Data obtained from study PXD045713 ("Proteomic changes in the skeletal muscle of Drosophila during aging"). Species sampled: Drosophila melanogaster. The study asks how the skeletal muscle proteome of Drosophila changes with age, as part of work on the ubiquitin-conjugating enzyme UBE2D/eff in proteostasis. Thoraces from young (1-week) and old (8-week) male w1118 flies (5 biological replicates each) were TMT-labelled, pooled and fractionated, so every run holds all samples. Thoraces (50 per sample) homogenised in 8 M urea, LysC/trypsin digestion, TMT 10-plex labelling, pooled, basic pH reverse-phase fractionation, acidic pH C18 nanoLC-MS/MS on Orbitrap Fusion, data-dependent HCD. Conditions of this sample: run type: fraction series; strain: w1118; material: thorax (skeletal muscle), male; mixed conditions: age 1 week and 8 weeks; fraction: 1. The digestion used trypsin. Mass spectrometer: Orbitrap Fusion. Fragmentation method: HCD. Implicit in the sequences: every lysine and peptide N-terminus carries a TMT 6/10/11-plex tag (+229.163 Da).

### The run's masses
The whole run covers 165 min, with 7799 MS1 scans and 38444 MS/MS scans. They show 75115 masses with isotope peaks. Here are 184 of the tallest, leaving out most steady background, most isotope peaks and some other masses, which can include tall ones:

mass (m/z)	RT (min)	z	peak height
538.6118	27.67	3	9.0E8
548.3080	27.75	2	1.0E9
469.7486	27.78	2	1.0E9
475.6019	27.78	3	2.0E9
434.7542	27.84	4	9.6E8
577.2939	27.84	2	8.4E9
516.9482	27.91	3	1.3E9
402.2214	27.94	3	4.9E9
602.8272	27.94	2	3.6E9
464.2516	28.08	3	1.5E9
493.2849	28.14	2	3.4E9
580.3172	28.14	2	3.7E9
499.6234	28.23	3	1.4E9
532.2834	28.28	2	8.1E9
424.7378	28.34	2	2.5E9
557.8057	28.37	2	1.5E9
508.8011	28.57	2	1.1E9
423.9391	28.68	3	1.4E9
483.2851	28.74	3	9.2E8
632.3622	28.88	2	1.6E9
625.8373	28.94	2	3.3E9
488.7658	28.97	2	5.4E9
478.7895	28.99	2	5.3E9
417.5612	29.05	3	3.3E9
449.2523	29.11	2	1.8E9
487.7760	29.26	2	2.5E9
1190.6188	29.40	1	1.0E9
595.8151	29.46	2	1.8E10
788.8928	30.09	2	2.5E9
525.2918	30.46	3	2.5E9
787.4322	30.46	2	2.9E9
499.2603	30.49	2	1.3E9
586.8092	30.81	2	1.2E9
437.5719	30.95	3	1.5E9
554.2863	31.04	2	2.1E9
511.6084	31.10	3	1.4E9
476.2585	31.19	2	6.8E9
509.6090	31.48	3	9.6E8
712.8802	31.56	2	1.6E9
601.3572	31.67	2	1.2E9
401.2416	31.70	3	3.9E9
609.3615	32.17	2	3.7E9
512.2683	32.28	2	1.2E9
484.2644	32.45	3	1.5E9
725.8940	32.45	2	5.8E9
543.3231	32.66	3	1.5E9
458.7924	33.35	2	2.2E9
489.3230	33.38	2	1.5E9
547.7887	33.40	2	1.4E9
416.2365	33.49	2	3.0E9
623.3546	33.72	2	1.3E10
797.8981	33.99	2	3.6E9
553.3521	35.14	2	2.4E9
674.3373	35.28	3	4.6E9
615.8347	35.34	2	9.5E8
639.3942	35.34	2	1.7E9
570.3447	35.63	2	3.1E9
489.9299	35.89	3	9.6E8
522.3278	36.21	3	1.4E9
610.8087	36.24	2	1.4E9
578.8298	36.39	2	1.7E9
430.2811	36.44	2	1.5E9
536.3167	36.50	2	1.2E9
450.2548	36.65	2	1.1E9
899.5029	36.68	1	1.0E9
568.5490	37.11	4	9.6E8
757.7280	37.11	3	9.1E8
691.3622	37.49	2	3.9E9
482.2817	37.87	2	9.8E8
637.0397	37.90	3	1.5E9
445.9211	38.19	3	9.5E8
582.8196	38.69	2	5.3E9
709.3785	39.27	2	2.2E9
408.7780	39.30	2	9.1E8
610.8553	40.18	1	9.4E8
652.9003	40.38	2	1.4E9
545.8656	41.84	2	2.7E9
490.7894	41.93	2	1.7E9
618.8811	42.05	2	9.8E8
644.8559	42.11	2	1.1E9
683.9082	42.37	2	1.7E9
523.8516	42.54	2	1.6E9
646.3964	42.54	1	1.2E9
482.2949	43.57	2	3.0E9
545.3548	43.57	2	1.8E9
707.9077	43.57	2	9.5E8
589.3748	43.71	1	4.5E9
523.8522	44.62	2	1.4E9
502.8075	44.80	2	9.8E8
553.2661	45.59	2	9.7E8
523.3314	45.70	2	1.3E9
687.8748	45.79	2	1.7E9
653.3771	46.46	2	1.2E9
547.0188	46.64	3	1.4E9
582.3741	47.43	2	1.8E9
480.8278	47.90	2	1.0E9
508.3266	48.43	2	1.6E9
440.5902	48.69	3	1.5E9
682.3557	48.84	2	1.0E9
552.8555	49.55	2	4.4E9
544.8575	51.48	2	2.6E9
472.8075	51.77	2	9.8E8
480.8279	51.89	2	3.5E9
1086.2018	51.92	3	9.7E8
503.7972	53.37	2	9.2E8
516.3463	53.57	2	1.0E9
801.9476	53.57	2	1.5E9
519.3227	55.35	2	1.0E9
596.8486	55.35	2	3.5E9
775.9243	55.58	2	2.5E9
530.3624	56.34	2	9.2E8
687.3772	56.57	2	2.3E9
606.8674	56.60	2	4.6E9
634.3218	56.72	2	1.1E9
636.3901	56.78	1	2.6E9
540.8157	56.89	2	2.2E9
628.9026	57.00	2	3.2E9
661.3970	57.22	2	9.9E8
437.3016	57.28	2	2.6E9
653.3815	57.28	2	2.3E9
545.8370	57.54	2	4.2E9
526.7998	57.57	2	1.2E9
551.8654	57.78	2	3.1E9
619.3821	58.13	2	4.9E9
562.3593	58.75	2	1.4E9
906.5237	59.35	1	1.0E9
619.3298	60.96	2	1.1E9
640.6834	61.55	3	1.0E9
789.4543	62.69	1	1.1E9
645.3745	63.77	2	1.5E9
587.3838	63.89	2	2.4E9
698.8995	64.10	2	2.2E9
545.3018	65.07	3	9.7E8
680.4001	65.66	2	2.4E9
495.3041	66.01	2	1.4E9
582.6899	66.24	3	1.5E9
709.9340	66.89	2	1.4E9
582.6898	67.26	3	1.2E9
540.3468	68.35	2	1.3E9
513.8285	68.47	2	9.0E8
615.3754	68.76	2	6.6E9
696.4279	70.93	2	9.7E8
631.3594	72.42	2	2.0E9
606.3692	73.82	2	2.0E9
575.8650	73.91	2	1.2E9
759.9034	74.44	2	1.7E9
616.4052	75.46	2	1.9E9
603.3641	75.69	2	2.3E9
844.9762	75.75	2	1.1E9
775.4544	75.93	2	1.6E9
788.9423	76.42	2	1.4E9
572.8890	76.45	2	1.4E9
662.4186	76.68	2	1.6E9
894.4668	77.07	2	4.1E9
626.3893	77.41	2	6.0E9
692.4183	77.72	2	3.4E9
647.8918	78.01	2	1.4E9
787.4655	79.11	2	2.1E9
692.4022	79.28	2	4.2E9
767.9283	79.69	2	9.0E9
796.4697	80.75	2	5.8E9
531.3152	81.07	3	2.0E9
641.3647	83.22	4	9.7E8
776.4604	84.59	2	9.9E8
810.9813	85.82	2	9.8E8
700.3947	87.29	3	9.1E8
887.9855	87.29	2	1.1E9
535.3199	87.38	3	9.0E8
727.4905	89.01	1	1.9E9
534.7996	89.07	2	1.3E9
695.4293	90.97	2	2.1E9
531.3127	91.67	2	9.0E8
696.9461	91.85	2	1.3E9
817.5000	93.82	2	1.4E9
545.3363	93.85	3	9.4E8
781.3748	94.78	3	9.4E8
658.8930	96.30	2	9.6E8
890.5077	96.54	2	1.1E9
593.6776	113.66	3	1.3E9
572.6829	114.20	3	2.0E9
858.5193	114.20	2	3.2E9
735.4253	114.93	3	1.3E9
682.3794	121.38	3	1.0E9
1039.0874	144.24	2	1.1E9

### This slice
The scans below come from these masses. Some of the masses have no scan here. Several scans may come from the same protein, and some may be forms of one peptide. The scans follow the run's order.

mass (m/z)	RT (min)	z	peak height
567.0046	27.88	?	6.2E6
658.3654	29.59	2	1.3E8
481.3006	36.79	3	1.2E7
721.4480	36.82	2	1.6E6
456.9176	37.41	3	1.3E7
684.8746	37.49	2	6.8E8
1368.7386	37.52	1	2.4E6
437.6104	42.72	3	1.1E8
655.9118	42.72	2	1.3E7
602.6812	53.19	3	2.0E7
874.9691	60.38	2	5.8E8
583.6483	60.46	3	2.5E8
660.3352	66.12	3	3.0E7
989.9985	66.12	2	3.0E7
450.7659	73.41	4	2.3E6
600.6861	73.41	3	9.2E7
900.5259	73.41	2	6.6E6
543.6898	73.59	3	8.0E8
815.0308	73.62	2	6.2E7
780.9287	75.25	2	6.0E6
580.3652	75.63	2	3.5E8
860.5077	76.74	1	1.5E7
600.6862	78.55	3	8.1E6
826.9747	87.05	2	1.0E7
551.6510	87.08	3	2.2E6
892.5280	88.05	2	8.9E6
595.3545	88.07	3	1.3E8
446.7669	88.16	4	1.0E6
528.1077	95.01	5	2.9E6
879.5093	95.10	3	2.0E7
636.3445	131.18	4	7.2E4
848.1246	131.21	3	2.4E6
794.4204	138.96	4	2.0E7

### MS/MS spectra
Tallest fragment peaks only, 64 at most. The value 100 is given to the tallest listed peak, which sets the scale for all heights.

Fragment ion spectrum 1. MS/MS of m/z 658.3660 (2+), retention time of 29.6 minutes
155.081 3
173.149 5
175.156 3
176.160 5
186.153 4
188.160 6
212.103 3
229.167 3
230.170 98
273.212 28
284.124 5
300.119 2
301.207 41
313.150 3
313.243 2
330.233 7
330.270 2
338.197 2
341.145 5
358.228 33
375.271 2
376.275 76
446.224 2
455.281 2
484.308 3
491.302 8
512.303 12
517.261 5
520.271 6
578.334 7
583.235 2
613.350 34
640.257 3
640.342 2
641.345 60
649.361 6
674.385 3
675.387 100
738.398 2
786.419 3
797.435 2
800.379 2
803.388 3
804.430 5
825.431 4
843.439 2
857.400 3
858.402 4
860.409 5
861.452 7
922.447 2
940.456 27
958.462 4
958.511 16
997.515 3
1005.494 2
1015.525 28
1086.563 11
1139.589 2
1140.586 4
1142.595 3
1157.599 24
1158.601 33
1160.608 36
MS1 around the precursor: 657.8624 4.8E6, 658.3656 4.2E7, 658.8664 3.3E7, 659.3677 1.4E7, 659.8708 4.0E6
Peaks accounted for: 155.08 int GP | 212.10 int GPG | 230.17 cleaved tag | 273.21 a1 | 284.12 int PGE | 300.12 int PSD | 301.21 b1 | 330.23 a2 | 338.20 y4(2+) | 341.15 int GPGE | 358.23 b2 | 376.28 y1 | 455.28 b3 | 484.31 a4 | 491.30 y2 | 512.30 b4 | 578.33 y3 | 583.24 int PGEPSD | 613.35 a5 | 641.35 b5 | 649.36 prec-18(2+) | 675.39 y4 | 738.40 b6 | 786.42 y5-18 | 797.44 a7 | 804.43 y5 | 825.43 b7 | 843.44 y6-18 | 861.45 y6 | 922.45 b8-18 | 940.46 b8 | 958.51 y7 | 997.52 y8-18 | 1015.53 y8
Best candidate: AGPGEPSDK
Match probability: 99%

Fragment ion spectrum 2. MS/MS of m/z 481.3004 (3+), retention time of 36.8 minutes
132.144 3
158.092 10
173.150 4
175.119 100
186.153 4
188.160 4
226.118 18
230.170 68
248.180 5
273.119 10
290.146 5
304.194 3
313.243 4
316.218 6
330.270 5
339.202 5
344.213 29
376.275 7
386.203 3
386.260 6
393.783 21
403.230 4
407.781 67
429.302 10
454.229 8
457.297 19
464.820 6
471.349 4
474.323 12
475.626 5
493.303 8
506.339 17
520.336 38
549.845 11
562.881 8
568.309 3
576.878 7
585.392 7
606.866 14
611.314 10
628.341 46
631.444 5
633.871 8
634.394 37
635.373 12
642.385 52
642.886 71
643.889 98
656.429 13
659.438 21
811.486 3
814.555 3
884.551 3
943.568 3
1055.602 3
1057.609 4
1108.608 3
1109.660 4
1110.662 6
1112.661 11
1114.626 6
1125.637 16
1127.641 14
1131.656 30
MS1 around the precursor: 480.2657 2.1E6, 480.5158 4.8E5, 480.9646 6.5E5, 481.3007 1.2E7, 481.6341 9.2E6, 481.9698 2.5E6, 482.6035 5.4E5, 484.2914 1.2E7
Peaks accounted for: 158.09 y1-17 | 175.12 y1 | 226.12 int PQ | 230.17 cleaved tag | 273.12 y2-17 | 290.15 y2 | 316.22 a1 | 339.20 int PQI | 344.21 b1 | 386.20 y3-17 | 403.23 y3 | 407.78 b3(2+) | 429.30 a2 | 454.23 int PQID | 457.30 b2 | 471.35 int LK | 475.63 prec-17(3+) | 493.30 y6(2+) | 520.34 b5(2+) | 549.85 y7(2+) | 576.88 b6(2+) | 611.31 y5-17 | 628.34 y5 | 634.39 b7(2+) | 814.56 b3
Best candidate: NLKPQIDR
Match probability: 99%

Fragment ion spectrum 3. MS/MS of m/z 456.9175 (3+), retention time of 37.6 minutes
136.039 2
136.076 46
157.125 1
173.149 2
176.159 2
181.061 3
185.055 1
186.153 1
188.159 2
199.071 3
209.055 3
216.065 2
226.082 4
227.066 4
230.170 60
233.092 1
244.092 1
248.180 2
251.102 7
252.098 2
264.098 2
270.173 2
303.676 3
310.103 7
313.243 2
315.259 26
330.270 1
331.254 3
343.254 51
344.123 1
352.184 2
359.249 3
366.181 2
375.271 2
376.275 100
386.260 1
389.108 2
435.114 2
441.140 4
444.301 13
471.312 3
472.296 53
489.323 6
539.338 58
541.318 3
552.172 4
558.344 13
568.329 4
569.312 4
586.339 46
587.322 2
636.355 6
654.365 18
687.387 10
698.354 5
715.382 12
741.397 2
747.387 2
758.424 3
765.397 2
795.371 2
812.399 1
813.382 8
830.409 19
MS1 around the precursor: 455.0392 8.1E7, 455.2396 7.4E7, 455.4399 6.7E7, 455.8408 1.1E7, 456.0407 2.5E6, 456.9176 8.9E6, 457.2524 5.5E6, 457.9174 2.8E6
Peaks accounted for: 136.08 imm Y | 226.08 int EN-18 | 230.17 cleaved tag | 244.09 int EN | 270.17 y2(2+) | 315.26 a1 | 343.25 b1 | 359.25 y1-17 | 376.28 y1 | 444.30 a2 | 472.30 b2 | 539.34 y2 | 558.34 a3 | 568.33 b3-18 | 569.31 b3-17 | 586.34 b3 | 636.36 y3-18 | 654.37 y3 | 687.39 a4 | 698.35 b4-17 | 715.38 b4 | 765.40 y4-18 | 812.40 b5-18 | 813.38 b5-17 | 830.41 b5
Best candidate: IENEDYK
Match probability: 98%

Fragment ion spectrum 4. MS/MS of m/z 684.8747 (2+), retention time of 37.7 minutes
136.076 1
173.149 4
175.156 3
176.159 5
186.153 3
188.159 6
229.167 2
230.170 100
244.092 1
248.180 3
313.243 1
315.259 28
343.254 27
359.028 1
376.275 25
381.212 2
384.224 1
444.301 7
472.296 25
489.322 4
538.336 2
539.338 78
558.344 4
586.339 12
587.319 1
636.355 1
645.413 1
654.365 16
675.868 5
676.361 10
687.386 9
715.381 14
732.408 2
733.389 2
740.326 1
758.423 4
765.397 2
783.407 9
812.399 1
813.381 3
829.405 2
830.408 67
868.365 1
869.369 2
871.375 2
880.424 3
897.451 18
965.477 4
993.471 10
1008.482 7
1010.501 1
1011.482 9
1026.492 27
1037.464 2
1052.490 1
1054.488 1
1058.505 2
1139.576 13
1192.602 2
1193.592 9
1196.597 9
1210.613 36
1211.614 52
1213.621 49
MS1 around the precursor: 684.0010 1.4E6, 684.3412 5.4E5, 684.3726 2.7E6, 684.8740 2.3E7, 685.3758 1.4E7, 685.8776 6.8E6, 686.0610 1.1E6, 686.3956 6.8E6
The same neutral mass as scan 3, at another charge and at about the same time. Recurring here: that scan's b1, b2, b3, b4, b5, y1, y2 and y3.
Peaks accounted for: 136.08 imm Y | 230.17 cleaved tag | 244.09 int EN | 315.26 a1 | 343.25 b1 | 376.28 y1 | 444.30 a2 | 472.30 b2 | 539.34 y2 | 558.34 a3 | 586.34 b3 | 636.36 y3-18 | 654.37 y3 | 675.87 prec-18(2+) | 676.36 prec-17(2+) | 687.39 a4 | 715.38 b4 | 765.40 y4-18 | 783.41 y4 | 812.40 b5-18 | 813.38 b5-17 | 830.41 b5 | 880.42 y5-17 | 897.45 y5 | 965.48 a6 | 993.47 b6 | 1008.48 y6-18 | 1026.49 y6
Best candidate: IENEDYK
Match probability: 99%

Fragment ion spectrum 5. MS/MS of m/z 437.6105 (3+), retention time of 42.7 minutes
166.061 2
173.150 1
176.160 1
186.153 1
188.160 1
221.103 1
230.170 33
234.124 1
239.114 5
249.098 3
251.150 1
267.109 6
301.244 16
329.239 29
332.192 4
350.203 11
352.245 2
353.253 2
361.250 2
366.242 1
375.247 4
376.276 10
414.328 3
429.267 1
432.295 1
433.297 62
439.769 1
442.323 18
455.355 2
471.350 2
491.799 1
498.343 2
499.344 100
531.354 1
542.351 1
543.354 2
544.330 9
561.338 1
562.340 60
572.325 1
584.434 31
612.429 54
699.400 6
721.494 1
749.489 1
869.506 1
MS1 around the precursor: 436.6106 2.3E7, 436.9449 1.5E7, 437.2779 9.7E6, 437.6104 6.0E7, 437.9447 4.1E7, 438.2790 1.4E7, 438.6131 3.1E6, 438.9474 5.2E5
Peaks accounted for: 230.17 cleaved tag | 239.11 int HE-28 | 249.10 int HE-18 | 251.15 int LH | 267.11 int HE | 301.24 a1 | 329.24 b1 | 350.20 y4(2+) | 366.24 b5-18(2+) | 375.25 b5(2+) | 376.28 y1 | 414.33 a2 | 433.30 y2 | 439.77 b6(2+) | 442.32 b2 | 471.35 a3 | 491.80 y7(2+) | 499.34 b3 | 544.33 y3-18 | 562.34 y3 | 584.43 a4 | 612.43 b4 | 699.40 y4 | 721.49 a5 | 749.49 b5 | 869.51 y6
Best candidate: VIGLHEGK
Match probability: 99%

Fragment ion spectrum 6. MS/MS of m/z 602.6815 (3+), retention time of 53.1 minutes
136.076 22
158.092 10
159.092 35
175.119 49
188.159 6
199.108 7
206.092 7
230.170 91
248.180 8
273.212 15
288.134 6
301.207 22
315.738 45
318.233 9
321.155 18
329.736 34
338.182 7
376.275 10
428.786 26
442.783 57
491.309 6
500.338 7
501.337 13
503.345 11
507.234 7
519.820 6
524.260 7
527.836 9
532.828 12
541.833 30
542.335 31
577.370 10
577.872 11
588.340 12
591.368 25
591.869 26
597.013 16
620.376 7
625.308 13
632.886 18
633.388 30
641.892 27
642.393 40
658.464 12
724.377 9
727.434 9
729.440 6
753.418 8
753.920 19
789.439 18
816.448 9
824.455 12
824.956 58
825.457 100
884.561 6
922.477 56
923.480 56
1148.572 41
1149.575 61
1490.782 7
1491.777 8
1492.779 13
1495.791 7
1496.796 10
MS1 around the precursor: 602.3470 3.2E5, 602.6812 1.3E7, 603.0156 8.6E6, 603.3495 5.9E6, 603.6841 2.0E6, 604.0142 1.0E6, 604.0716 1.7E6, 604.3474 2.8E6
Peaks accounted for: 136.08 imm Y | 158.09 y1-17 | 159.09 imm W | 175.12 y1 | 199.11 int PT | 230.17 cleaved tag | 273.21 a1 | 288.13 int TW | 301.21 b1 | 321.16 y2-17 | 329.74 b2(2+) | 338.18 y2 | 442.78 b4(2+) | 491.31 b5(2+) | 507.23 y3-17 | 524.26 y3 | 532.83 b6-18(2+) | 541.83 b6(2+) | 542.34 b6(2+) isotope | 591.37 b7(2+) | 591.87 b7(2+) isotope | 625.31 y4 | 632.89 b8-18(2+) | 641.89 b8(2+) | 642.39 b8(2+) isotope | 658.46 b2 | 724.38 y5 | 753.42 y10(2+) | 884.56 b4 | 922.48 y7 | 923.48 y7 isotope | 1148.57 y9
Best candidate: AKPEPTVTWYR
Match probability: 99%

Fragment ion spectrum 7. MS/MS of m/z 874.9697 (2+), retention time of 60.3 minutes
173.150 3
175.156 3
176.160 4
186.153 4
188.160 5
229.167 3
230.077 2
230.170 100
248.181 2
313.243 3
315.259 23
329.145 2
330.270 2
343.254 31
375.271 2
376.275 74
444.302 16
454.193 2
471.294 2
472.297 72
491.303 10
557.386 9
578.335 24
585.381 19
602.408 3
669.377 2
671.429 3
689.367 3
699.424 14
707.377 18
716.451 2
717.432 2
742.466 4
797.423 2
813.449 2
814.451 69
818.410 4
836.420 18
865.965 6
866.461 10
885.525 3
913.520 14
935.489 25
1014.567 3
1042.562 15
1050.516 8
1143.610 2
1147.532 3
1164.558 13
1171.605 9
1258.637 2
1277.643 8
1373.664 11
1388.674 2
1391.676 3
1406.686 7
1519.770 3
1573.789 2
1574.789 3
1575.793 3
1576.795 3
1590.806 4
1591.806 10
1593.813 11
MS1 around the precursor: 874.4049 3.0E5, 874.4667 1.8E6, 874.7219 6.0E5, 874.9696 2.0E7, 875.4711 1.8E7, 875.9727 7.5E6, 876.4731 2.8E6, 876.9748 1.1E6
Peaks accounted for: 230.08 int ND | 230.17 cleaved tag | 315.26 a1 | 329.15 int NDV | 343.25 b1 | 376.28 y1 | 444.30 a2 | 472.30 b2 | 491.30 y2 | 557.39 a3 | 578.34 y3 | 585.38 b3 | 671.43 a4 | 689.37 y4-18 | 699.42 b4 | 707.38 y4 | 797.42 b5-17 | 814.45 b5 | 818.41 y5-18 | 836.42 y5 | 865.97 prec-18(2+) | 866.46 prec-17(2+) | 885.53 a6 | 913.52 b6 | 935.49 y6 | 1014.57 a7 | 1042.56 b7 | 1050.52 y7 | 1143.61 a8 | 1147.53 y8-17 | 1164.56 y8 | 1171.61 b8 | 1258.64 b9 | 1277.64 y9 | 1373.66 b10 | 1388.67 y10-18 | 1406.69 y10
Best candidate: LEINDVEESDK
Match probability: 99%

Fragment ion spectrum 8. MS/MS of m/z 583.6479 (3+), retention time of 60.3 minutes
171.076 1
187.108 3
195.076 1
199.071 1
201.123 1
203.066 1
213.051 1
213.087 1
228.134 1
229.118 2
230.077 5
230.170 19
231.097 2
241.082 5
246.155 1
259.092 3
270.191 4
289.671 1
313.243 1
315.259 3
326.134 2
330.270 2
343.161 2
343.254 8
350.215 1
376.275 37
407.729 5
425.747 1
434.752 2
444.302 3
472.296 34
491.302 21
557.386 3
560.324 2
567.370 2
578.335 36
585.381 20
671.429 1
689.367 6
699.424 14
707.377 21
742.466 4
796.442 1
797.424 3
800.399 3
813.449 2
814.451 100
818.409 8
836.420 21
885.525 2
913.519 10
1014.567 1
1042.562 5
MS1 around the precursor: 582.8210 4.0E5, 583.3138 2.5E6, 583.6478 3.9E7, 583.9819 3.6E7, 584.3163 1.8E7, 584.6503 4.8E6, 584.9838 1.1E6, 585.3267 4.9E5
The same neutral mass as scan 7, in a different charge state and at about the same time. Recurring here: scan 7's b5, b6, b7, y1, y2, y3, y4 and y5.
Peaks accounted for: 201.12 int VE-28 | 203.07 int SD | 228.13 int IN | 229.12 int VE | 230.08 int ND | 230.17 cleaved tag | 231.10 int EE-28 | 241.08 int EE-18 | 246.16 y2(2+) | 259.09 int EE | 289.67 y3(2+) | 315.26 a1 | 343.16 int IND | 343.25 b1 | 376.28 y1 | 444.30 a2 | 472.30 b2 | 491.30 y2 | 557.39 a3 | 560.32 y3-18 | 567.37 b3-18 | 578.34 y3 | 585.38 b3 | 671.43 a4 | 689.37 y4-18 | 699.42 b4 | 707.38 y4 | 796.44 b5-18 | 797.42 b5-17 | 814.45 b5 | 818.41 y5-18 | 836.42 y5 | 885.53 a6 | 913.52 b6 | 1014.57 a7 | 1042.56 b7
Best candidate: LEINDVEESDK
Match probability: 99%

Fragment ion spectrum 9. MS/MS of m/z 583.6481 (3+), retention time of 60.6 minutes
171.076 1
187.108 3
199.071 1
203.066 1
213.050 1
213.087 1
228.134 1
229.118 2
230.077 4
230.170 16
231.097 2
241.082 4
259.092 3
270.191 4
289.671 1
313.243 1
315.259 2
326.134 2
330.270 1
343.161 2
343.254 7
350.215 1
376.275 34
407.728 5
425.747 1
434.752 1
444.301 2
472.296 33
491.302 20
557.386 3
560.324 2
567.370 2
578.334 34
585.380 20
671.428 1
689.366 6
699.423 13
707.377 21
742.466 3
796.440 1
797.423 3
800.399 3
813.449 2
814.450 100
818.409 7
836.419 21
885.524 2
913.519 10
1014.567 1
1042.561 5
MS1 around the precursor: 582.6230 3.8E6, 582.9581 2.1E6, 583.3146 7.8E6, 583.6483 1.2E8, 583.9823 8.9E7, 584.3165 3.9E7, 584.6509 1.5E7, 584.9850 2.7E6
Same precursor as scan 8 and at about the same time. The peaks in common include that scan's b6, b7, y1, y2, y3, y3(2+), y4 and y5.
Peaks accounted for: 203.07 int SD | 228.13 int IN | 229.12 int VE | 230.08 int ND | 230.17 cleaved tag | 231.10 int EE-28 | 241.08 int EE-18 | 259.09 int EE | 289.67 y3(2+) | 315.26 a1 | 343.16 int IND | 343.25 b1 | 376.28 y1 | 444.30 a2 | 472.30 b2 | 491.30 y2 | 557.39 a3 | 560.32 y3-18 | 567.37 b3-18 | 578.33 y3 | 585.38 b3 | 671.43 a4 | 689.37 y4-18 | 699.42 b4 | 707.38 y4 | 796.44 b5-18 | 797.42 b5-17 | 814.45 b5 | 818.41 y5-18 | 836.42 y5 | 885.52 a6 | 913.52 b6 | 1014.57 a7 | 1042.56 b7
Best candidate: LEINDVEESDK
Match probability: 99%

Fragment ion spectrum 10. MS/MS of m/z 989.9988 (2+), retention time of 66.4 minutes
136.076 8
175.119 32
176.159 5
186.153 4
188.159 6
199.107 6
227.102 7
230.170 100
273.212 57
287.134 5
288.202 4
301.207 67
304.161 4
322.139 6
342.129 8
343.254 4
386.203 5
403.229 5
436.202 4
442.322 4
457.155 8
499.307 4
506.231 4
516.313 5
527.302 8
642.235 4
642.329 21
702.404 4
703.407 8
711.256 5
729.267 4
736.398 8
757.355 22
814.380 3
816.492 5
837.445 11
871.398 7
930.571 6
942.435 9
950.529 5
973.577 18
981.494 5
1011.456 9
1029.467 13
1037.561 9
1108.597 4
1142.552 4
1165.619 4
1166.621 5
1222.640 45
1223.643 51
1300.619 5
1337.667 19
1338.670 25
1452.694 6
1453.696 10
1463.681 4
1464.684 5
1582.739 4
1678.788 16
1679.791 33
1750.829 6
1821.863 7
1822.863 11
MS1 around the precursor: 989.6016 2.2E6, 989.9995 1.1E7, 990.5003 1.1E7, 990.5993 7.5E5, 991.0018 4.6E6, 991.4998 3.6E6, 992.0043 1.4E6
Peaks accounted for: 136.08 imm Y | 175.12 y1 | 199.11 int PE-28 | 227.10 int PE | 230.17 cleaved tag | 273.21 a1 | 287.13 y2-17 | 301.21 b1 | 304.16 y2 | 322.14 int TGY | 342.13 int PED | 386.20 y3-17 | 403.23 y3 | 457.16 int PEDD | 499.31 a3 | 516.31 y4 | 527.30 b3 | 642.33 b4 | 736.40 y6 | 757.36 b5 | 814.38 b6 | 837.45 y7 | 871.40 b7 | 942.44 b8 | 950.53 y8 | 981.49 prec-17(2+) | 1011.46 b9-18 | 1029.47 b9 | 1037.56 y9 | 1108.60 y10 | 1142.55 b10 | 1165.62 y11 | 1166.62 y11 isotope | 1222.64 y12 | 1223.64 y12 isotope | 1300.62 b12 | 1337.67 y13 | 1338.67 y13 isotope | 1452.69 y14 | 1453.70 y14 isotope | 1463.68 b13 | 1464.68 b13 isotope | 1678.79 y16
Best candidate: APEDDGGASITGYIVER
Match probability: 99%

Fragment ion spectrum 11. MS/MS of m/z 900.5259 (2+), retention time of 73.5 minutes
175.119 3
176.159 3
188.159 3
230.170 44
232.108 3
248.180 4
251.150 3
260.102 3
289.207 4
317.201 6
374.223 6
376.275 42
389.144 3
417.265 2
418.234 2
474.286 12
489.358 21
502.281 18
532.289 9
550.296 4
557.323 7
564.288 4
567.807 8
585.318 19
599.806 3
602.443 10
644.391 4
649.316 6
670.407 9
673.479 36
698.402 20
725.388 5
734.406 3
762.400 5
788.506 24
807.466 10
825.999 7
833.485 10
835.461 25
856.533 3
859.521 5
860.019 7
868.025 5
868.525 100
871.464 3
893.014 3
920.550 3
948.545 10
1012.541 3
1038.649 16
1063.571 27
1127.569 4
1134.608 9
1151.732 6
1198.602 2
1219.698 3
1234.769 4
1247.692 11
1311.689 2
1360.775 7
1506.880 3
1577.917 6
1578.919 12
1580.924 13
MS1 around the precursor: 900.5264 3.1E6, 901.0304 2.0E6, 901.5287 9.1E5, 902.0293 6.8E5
Peaks accounted for: 230.17 cleaved tag | 289.21 a1 | 317.20 b1 | 374.22 b2 | 376.28 y1 | 474.29 a3 | 489.36 y2 | 502.28 b3 | 564.29 b8(2+) | 585.32 b4-64 | 599.81 b9(2+) | 602.44 y3 | 649.32 b4 | 673.48 y4 | 698.40 b5-64 | 734.41 a5 | 762.40 b5 | 788.51 y5 | 835.46 b6-64 | 868.53 prec-64(2+) | 948.55 b7-64 | 1012.54 b7 | 1038.65 y7 | 1063.57 b8-64 | 1127.57 b8 | 1134.61 b9-64 | 1151.73 y8 | 1198.60 b9 | 1234.77 y9-64 | 1247.69 b10-64 | 1311.69 b10 | 1360.78 b11-64
Best candidate: SGQM(ox)LHIDALIK
Match probability: 99%

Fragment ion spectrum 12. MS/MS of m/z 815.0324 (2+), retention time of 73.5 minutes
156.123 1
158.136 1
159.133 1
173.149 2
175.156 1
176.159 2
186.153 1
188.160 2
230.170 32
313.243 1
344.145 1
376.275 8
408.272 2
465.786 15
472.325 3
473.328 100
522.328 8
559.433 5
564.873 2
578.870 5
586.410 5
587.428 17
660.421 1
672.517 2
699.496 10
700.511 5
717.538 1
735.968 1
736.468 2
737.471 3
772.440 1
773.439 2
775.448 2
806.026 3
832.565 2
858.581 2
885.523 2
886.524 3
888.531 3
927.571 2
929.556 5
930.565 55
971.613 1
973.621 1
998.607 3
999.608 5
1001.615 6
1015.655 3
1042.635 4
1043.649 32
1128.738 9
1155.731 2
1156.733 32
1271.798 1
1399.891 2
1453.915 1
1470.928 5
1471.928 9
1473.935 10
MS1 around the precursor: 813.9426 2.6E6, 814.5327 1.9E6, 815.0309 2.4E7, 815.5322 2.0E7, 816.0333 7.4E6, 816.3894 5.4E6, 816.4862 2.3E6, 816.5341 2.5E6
Peaks accounted for: 230.17 cleaved tag | 344.15 int IDD | 376.28 y1 | 465.79 b4(2+) | 473.33 y2 | 522.33 b5(2+) | 559.43 a1 | 578.87 b6(2+) | 586.41 y3 | 587.43 b1 | 672.52 a2 | 699.50 y4 | 700.51 b2 | 806.03 prec-18(2+) | 929.56 y6 | 930.57 b4 | 1015.66 a5 | 1042.64 y7 | 1043.65 b5 | 1128.74 a6 | 1156.73 b6
Best candidate: KIDDLIPK
Match probability: 99%

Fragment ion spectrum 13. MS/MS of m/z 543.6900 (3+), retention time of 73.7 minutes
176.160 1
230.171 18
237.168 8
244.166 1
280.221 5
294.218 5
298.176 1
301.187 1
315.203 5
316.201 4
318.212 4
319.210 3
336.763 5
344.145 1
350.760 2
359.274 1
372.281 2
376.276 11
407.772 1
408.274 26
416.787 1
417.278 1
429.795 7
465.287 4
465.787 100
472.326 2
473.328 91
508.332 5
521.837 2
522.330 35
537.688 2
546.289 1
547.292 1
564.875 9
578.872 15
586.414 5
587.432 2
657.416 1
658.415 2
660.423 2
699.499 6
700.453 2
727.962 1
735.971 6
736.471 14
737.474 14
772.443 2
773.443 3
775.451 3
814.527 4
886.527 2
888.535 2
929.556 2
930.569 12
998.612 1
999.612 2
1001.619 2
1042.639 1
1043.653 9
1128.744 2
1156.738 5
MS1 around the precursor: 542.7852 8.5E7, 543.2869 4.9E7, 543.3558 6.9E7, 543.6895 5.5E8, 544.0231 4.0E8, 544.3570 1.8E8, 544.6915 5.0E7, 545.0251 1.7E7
The same neutral mass as scan 12, in a different charge state and at about the same time. The peaks in common include scan 12's b6, b6(2+), y1, y2, y3, y4, y6 and y7.
Peaks accounted for: 230.17 cleaved tag | 237.17 y2(2+) | 294.22 b1(2+) | 344.15 int IDD | 350.76 b2(2+) | 376.28 y1 | 408.27 b3(2+) | 465.79 b4(2+) | 473.33 y2 | 522.33 b5(2+) | 537.69 prec-18(3+) | 578.87 b6(2+) | 586.41 y3 | 587.43 b1 | 699.50 y4 | 814.53 y5 | 929.56 y6 | 930.57 b4 | 1042.64 y7 | 1043.65 b5 | 1128.74 a6 | 1156.74 b6
Best candidate: KIDDLIPK
Match probability: 99%

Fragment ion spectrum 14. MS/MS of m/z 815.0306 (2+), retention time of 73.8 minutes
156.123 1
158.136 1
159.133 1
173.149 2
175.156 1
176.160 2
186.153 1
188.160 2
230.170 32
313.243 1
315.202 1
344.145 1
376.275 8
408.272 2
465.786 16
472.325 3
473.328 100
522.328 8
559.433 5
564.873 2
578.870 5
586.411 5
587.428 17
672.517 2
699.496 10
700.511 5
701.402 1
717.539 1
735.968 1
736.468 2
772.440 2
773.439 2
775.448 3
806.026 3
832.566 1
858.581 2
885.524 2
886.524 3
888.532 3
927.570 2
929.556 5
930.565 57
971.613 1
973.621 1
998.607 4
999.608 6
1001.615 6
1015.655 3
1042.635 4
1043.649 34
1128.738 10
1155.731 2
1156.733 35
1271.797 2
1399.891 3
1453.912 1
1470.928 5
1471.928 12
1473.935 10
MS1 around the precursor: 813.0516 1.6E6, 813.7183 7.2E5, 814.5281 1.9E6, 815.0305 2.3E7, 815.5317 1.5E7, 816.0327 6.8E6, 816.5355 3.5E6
The same neutral mass as scan 13, at another charge and at about the same time. The peaks in common include that scan's b6, b6(2+), y1, y2, y3, y4, y6 and y7.
Peaks accounted for: 230.17 cleaved tag | 344.15 int IDD | 376.28 y1 | 465.79 b4(2+) | 473.33 y2 | 522.33 b5(2+) | 559.43 a1 | 578.87 b6(2+) | 586.41 y3 | 587.43 b1 | 672.52 a2 | 699.50 y4 | 700.51 b2 | 806.03 prec-18(2+) | 929.56 y6 | 930.57 b4 | 1015.66 a5 | 1042.64 y7 | 1043.65 b5 | 1128.74 a6 | 1156.73 b6
Best candidate: KIDDLIPK
Match probability: 99%

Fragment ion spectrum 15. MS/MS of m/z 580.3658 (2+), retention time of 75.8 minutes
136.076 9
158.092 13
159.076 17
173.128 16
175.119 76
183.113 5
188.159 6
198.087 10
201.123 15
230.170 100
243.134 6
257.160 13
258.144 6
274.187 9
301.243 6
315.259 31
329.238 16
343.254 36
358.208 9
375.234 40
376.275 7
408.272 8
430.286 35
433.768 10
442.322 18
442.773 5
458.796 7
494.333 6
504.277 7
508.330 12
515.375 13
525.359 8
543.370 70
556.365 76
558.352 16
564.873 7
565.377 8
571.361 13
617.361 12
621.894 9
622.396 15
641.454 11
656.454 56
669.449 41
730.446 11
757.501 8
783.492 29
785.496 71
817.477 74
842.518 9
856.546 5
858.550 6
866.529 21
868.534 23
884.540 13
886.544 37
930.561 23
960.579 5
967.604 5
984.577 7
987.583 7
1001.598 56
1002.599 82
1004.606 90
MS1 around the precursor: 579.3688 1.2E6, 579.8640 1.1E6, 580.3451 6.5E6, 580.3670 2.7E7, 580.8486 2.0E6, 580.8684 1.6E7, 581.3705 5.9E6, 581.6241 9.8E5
Peaks accounted for: 158.09 y1-17 | 173.13 int SI-28 | 175.12 y1 | 183.11 int SI-18 | 201.12 int SI | 230.17 cleaved tag | 243.13 int IE | 257.16 y2-17 | 274.19 y2 | 315.26 a1 | 343.25 b1 | 358.21 y3-17 | 375.23 y3 | 430.29 b2 | 504.28 y4 | 515.38 a3 | 525.36 b3-18 | 543.37 b3 | 571.36 prec-18(2+) | 617.36 y5 | 656.45 b4 | 730.45 y6 | 757.50 a5 | 785.50 b5 | 817.48 y7 | 858.55 a6 | 868.53 b6-18 | 886.54 b6 | 967.60 b7-18
Best candidate: ISIIETVR
Match probability: 99%

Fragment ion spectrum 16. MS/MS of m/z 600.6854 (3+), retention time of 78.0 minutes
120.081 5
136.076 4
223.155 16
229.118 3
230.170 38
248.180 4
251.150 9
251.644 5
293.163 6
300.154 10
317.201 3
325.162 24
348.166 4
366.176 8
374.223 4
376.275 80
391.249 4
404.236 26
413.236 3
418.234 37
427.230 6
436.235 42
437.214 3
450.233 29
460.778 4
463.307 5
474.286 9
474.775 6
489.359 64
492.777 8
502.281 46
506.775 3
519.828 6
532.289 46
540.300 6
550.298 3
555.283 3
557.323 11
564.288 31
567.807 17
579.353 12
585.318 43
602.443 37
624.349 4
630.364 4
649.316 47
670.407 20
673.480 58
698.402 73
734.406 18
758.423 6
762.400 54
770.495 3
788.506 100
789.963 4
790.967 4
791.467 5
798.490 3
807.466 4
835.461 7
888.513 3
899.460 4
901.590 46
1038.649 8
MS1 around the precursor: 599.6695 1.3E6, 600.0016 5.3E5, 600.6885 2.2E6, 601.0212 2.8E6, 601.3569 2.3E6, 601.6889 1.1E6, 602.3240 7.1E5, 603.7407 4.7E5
The same neutral mass as scan 11, at another charge, but 5 min later. Shared peaks include scan 11's b5, b8(2+), y1, y2, y3, y4, y5 and y7.
Peaks accounted for: 223.16 int LH-28 | 229.12 int ID | 230.17 cleaved tag | 251.15 int LH | 300.15 int IDA | 317.20 b1 | 366.18 int HID | 374.22 b2 | 376.28 y1 | 413.24 int IDAL | 437.21 int HIDA | 450.23 b6(2+) | 474.29 a3 | 489.36 y2 | 502.28 b3 | 506.78 b7(2+) | 519.83 y7(2+) | 555.28 b8-18(2+) | 564.29 b8(2+) | 579.35 prec-64(3+) | 585.32 b4-64 | 602.44 y3 | 649.32 b4 | 673.48 y4 | 698.40 b5-64 | 734.41 a5 | 762.40 b5 | 770.50 y5-18 | 788.51 y5 | 835.46 b6-64 | 899.46 b6 | 901.59 y6 | 1038.65 y7
Best candidate: SGQM(ox)LHIDALIK
Match probability: 99%

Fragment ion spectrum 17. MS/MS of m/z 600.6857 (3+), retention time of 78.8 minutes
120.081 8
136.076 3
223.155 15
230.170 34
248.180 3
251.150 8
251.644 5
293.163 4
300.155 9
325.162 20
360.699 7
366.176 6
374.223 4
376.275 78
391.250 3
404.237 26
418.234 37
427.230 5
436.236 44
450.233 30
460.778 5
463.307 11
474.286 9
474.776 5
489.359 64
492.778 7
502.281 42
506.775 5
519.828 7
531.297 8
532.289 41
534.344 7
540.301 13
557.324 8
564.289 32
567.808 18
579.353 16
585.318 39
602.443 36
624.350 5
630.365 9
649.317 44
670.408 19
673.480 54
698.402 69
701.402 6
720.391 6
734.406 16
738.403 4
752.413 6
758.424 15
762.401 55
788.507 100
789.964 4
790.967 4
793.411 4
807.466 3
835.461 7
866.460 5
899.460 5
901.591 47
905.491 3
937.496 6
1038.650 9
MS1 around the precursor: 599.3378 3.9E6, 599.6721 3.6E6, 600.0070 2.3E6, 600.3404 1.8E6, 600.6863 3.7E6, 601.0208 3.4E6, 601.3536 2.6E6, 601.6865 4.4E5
Same precursor as scan 16. Recurring here: that scan's y1, y2, y3, y4, y5, y6, y7 and y7(2+).
Peaks accounted for: 223.16 int LH-28 | 230.17 cleaved tag | 251.15 int LH | 300.16 int IDA | 366.18 int HID | 374.22 b2 | 376.28 y1 | 450.23 b6(2+) | 474.29 a3 | 489.36 y2 | 502.28 b3 | 506.78 b7(2+) | 519.83 y7(2+) | 564.29 b8(2+) | 579.35 prec-64(3+) | 585.32 b4-64 | 602.44 y3 | 649.32 b4 | 673.48 y4 | 698.40 b5-64 | 734.41 a5 | 762.40 b5 | 788.51 y5 | 835.46 b6-64 | 899.46 b6 | 901.59 y6 | 1038.65 y7
Best candidate: SGQM(ox)LHIDALIK
Match probability: 99%

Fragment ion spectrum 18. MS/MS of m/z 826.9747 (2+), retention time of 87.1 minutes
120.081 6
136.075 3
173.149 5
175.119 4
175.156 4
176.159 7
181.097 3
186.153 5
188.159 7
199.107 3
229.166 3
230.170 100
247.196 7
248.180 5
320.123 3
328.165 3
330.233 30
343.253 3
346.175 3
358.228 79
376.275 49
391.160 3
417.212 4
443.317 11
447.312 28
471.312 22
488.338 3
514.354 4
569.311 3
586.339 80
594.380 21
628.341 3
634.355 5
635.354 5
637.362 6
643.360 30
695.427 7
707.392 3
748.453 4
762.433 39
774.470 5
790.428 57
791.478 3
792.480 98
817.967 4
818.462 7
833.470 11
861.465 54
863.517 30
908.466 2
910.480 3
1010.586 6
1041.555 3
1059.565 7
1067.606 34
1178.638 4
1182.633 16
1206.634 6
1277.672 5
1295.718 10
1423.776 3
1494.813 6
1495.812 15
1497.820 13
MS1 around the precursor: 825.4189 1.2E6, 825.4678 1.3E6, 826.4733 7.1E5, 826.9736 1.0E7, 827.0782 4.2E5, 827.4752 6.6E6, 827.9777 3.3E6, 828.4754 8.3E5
Peaks accounted for: 120.08 imm F | 181.10 int PT-18 | 199.11 int PT | 230.17 cleaved tag | 320.12 int DGF | 328.17 int PTF-18 | 330.23 a1 | 346.18 int PTF | 358.23 b1 | 376.28 y1 | 391.16 int DGFA | 417.21 int FAPT | 443.32 a2 | 447.31 y2 | 471.31 b2 | 569.31 b3-17 | 586.34 b3 | 594.38 y3 | 643.36 b4 | 695.43 y4 | 762.43 a5 | 774.47 y5-18 | 790.43 b5 | 792.48 y5 | 817.97 prec-18(2+) | 818.46 prec-17(2+) | 833.47 a6 | 861.47 b6 | 863.52 y6 | 1010.59 y7 | 1041.56 b8-18 | 1059.57 b8 | 1067.61 y8 | 1178.64 a9 | 1182.63 y9 | 1206.63 b9 | 1277.67 b10 | 1295.72 y10
Best candidate: QIDGFAPTFAK
Match probability: 99%

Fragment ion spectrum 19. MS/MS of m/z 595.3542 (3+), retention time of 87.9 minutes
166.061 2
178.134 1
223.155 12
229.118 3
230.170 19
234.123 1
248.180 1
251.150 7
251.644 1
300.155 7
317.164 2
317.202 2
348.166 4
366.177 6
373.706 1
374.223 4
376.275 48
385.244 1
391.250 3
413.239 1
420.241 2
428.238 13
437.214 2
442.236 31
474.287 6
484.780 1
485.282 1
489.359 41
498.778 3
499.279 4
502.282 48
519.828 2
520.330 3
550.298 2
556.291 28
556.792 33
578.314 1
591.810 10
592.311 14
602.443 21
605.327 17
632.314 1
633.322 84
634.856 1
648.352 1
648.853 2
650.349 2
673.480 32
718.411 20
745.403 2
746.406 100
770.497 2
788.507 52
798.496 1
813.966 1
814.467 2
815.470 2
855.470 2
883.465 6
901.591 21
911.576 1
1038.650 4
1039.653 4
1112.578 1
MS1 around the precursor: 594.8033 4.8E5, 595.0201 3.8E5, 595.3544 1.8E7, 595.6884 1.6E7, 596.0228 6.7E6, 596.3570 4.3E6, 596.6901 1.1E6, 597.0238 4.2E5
Relative to scan 16, this peptide measures about 15.99 Da lighter. Recurring here: scan 16's y1, y2, y3, y4, y5, y6, y7 and y7(2+). Moved by the same mass, divided by the ion's charge: that scan's b4 to 633.32, b5 to 746.41, b6 to 883.47, b6(2+) to 442.24, b7(2+) to 498.78.
Peaks accounted for: 223.16 int LH-28 | 229.12 int ID | 230.17 cleaved tag | 251.15 int LH | 300.16 int IDA | 317.20 b1 | 366.18 int HID | 374.22 b2 | 376.28 y1 | 413.24 int IDAL | 437.21 int HIDA | 442.24 b6(2+) | 474.29 a3 | 489.36 y2 | 498.78 b7(2+) | 499.28 b7(2+) isotope | 502.28 b3 | 519.83 y7(2+) | 520.33 y7(2+) isotope | 556.29 b8(2+) | 556.79 b8(2+) isotope | 591.81 b9(2+) | 592.31 b9(2+) isotope | 602.44 y3 | 605.33 a4 | 633.32 b4 | 648.35 b10(2+) | 673.48 y4 | 718.41 a5 | 746.41 b5 | 770.50 y5-18 | 788.51 y5 | 855.47 a6 | 883.47 b6 | 901.59 y6 | 1038.65 y7 | 1039.65 y7 isotope
Best candidate: SGQMLHIDALIK
Match probability: 99%

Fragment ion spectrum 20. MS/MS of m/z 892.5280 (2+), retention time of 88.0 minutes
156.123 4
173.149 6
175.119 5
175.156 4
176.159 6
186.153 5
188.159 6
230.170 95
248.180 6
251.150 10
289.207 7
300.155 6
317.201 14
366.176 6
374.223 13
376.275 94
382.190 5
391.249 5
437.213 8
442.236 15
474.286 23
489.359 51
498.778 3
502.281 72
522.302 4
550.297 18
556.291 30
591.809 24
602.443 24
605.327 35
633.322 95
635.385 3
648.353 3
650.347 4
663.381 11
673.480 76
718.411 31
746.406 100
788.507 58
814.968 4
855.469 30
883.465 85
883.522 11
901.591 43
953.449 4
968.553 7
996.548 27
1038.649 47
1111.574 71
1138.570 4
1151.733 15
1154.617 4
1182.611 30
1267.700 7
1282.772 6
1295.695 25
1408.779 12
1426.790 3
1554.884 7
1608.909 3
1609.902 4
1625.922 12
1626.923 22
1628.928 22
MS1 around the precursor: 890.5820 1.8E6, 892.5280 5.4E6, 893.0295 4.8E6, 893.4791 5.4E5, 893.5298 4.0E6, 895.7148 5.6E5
The same neutral mass as scan 19, at another charge and at about the same time. Recurring here: scan 19's b10(2+), y1, y2, y3, y4, y5, y6 and y7.
Peaks accounted for: 230.17 cleaved tag | 251.15 int LH | 289.21 a1 | 300.16 int IDA | 317.20 b1 | 366.18 int HID | 374.22 b2 | 376.28 y1 | 382.19 int MLH | 437.21 int HIDA | 442.24 b6(2+) | 474.29 a3 | 489.36 y2 | 498.78 b7(2+) | 502.28 b3 | 556.29 b8(2+) | 591.81 b9(2+) | 602.44 y3 | 605.33 a4 | 633.32 b4 | 648.35 b10(2+) | 673.48 y4 | 718.41 a5 | 746.41 b5 | 788.51 y5 | 855.47 a6 | 883.47 b6 | 883.52 prec-18(2+) | 901.59 y6 | 968.55 a7 | 996.55 b7 | 1038.65 y7 | 1111.57 b8 | 1151.73 y8 | 1154.62 a9 | 1182.61 b9 | 1267.70 a10 | 1282.77 y9 | 1295.70 b10 | 1408.78 b11
Best candidate: SGQMLHIDALIK
Match probability: 99%

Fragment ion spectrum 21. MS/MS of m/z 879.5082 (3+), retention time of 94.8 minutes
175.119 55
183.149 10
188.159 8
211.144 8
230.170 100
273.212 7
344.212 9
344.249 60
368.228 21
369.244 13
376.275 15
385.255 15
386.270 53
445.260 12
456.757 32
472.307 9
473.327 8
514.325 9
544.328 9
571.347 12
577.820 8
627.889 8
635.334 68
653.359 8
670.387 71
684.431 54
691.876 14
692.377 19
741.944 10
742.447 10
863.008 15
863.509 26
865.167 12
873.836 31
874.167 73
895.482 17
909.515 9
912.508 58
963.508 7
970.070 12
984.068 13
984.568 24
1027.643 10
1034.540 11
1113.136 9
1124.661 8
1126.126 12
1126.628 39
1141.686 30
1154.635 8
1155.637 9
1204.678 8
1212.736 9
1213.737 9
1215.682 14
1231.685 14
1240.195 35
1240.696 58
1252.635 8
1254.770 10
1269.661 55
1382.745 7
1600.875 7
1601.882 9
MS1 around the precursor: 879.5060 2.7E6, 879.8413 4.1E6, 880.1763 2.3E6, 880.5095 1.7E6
Peaks accounted for: 175.12 y1 | 183.15 int PL-28 | 211.14 int PL | 230.17 cleaved tag | 368.23 y3-17 | 385.26 y3 | 386.27 b1 | 456.76 b6(2+) | 472.31 int NK | 514.33 y7(2+) | 571.35 y8(2+) | 577.82 b8(2+) | 627.89 y9(2+) | 635.33 b9(2+) | 653.36 y6-17 | 670.39 y6 | 684.43 y10(2+) | 691.88 b10(2+) | 692.38 b10(2+) isotope | 741.94 y11(2+) | 742.45 y11(2+) isotope | 863.01 y13(2+) | 863.51 y13(2+) isotope | 873.84 prec-17(3+) | 874.17 prec-17(3+) isotope | 895.48 b6-17 | 912.51 b6 | 984.07 b13(2+) | 984.57 b13(2+) isotope | 1027.64 y7 | 1124.66 y8-17 | 1126.13 y18(2+) | 1126.63 b16(2+) | 1141.69 y8 | 1154.64 b8 | 1155.64 b8 isotope | 1252.64 b9-17 | 1254.77 y9 | 1269.66 b9 | 1382.75 b10
Best candidate: RPSVQDLEDLINKPSTPLR
Match probability: 99%

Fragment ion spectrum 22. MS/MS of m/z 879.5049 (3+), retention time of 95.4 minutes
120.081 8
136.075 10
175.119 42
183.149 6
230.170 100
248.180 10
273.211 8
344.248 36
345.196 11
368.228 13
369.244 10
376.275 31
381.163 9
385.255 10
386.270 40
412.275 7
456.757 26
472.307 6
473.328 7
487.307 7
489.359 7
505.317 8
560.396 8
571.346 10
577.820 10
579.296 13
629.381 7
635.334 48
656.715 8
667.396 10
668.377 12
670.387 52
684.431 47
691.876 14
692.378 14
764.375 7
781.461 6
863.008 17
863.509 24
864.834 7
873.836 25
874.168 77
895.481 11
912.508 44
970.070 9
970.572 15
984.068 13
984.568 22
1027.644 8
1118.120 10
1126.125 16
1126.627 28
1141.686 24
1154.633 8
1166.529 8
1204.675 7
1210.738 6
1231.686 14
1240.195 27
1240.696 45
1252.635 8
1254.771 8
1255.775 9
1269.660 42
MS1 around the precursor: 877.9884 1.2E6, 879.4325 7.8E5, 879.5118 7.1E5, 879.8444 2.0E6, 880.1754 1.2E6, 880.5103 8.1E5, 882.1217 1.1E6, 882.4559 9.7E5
Same precursor as scan 21. Shared peaks include scan 21's y6, y7, y8, y8(2+), y9, y10(2+), y13(2+) and y18(2+).
Peaks accounted for: 175.12 y1 | 230.17 cleaved tag | 368.23 y3-17 | 385.26 y3 | 386.27 b1 | 456.76 b6(2+) | 472.31 int NK | 505.32 y7-18(2+) | 571.35 y8(2+) | 577.82 b8(2+) | 635.33 b9(2+) | 670.39 y6 | 684.43 y10(2+) | 691.88 b10(2+) | 692.38 b10(2+) isotope | 863.01 y13(2+) | 863.51 y13(2+) isotope | 873.84 prec-17(3+) | 874.17 prec-17(3+) isotope | 895.48 b6-17 | 912.51 b6 | 984.07 b13(2+) | 984.57 b13(2+) isotope | 1027.64 y7 | 1118.12 b16-17(2+) | 1126.13 y18(2+) | 1126.63 b16(2+) | 1141.69 y8 | 1154.63 b8 | 1252.64 b9-17 | 1254.77 y9 | 1255.78 y9 isotope | 1269.66 b9
Best candidate: RPSVQDLEDLINKPSTPLR
Match probability: 99%

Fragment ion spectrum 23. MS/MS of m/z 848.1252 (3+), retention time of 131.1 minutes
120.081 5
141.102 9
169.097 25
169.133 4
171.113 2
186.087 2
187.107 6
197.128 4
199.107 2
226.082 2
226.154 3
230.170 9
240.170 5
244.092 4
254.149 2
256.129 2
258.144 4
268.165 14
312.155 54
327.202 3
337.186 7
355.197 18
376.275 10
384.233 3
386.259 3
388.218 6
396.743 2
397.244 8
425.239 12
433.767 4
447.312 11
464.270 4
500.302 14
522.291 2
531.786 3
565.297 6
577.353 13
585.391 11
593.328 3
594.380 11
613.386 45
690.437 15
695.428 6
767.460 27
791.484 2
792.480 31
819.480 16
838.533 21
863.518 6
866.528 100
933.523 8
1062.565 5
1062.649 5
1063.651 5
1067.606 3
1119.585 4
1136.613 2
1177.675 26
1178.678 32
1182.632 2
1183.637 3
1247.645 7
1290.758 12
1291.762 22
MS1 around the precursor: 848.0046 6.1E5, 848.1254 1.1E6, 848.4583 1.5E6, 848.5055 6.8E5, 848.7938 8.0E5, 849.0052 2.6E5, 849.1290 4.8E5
Compared with scan 18, the neutral mass is about 889.42 Da heavier. The peaks in common include that scan's y1, y2, y3, y4, y5, y6, y8 and y9. Moved by the same mass: that scan's b1 to 1247.65 (b9 here).
Peaks accounted for: 120.08 imm F | 230.17 cleaved tag | 376.28 y1 | 396.74 y5(2+) | 447.31 y2 | 464.27 b2 | 577.35 b3 | 594.38 y3 | 690.44 b4 | 695.43 y4 | 791.48 a5 | 792.48 y5 | 819.48 b5 | 863.52 y6 | 933.52 b6 | 1062.57 b7 | 1067.61 y8 | 1119.59 b8 | 1182.63 y9 | 1183.64 y9 isotope | 1247.65 b9
Best candidate: FSLLENEGQIDGFAPTFAK
Match probability: 99%

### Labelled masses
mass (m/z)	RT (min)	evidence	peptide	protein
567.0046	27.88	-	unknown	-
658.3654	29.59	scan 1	AGPGEPSDK	Bent, isoform I (L0MN91)
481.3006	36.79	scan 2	NLKPQIDR	Bent, isoform I (L0MN91)
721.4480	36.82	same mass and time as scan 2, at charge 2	NLKPQIDR	Bent, isoform I (L0MN91)
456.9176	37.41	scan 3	IENEDYK	Bent, isoform I (L0MN91)
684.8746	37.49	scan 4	IENEDYK	Bent, isoform I (L0MN91)
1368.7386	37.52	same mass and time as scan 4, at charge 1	IENEDYK	Bent, isoform I (L0MN91)
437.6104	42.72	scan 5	VIGLHEGK	Bent, isoform I (L0MN91)
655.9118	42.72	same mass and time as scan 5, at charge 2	VIGLHEGK	Bent, isoform I (L0MN91)
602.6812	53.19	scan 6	AKPEPTVTWYR	Bent, isoform I (L0MN91)
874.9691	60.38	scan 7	LEINDVEESDK	Bent, isoform I (L0MN91)
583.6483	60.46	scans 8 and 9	LEINDVEESDK	Bent, isoform I (L0MN91)
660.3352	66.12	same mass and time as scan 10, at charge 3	APEDDGGASITGYIVER	Bent, isoform I (L0MN91)
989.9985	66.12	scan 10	APEDDGGASITGYIVER	Bent, isoform I (L0MN91)
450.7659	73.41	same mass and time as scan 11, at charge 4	SGQM(ox)LHIDALIK	Bent, isoform I (L0MN91)
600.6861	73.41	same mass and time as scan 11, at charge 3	SGQM(ox)LHIDALIK	Bent, isoform I (L0MN91)
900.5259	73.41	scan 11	SGQM(ox)LHIDALIK	Bent, isoform I (L0MN91)
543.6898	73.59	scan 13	KIDDLIPK	Bent, isoform I (L0MN91)
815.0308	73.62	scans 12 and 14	KIDDLIPK	Bent, isoform I (L0MN91)
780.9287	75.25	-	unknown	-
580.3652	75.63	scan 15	ISIIETVR	Bent, isoform I (L0MN91)
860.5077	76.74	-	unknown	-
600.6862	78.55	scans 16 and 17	SGQM(ox)LHIDALIK	Bent, isoform I (L0MN91)
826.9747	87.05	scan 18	QIDGFAPTFAK	Bent, isoform I (L0MN91)
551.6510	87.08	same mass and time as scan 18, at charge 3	QIDGFAPTFAK	Bent, isoform I (L0MN91)
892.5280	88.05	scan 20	SGQMLHIDALIK	Bent, isoform I (L0MN91)
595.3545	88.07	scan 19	SGQMLHIDALIK	Bent, isoform I (L0MN91)
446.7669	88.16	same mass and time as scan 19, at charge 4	SGQMLHIDALIK	Bent, isoform I (L0MN91)
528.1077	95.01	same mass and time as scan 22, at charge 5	RPSVQDLEDLINKPSTPLR	Bent, isoform I (L0MN91)
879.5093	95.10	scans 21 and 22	RPSVQDLEDLINKPSTPLR	Bent, isoform I (L0MN91)
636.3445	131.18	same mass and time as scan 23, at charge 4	FSLLENEGQIDGFAPTFAK	Bent, isoform I (L0MN91)
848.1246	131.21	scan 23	FSLLENEGQIDGFAPTFAK	Bent, isoform I (L0MN91)
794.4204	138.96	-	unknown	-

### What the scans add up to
- Scans 1, 2, 3, 4, 5, 6, 7, 8, 9, 10, 11, 12, 13, 14, 15, 16, 17, 18, 19, 20, 21, 22 and 23: 13 peptides of Bent, isoform I (bt, L0MN91). These scans cover residues 108-126, 466-476, 705-715, 1404-1422, 2095-2102, 2216-2224, 2532-2539, 2896-2903, 3587-3594, 3742-3753, 3777-3783 and 3944-3960 of its 8866 residues.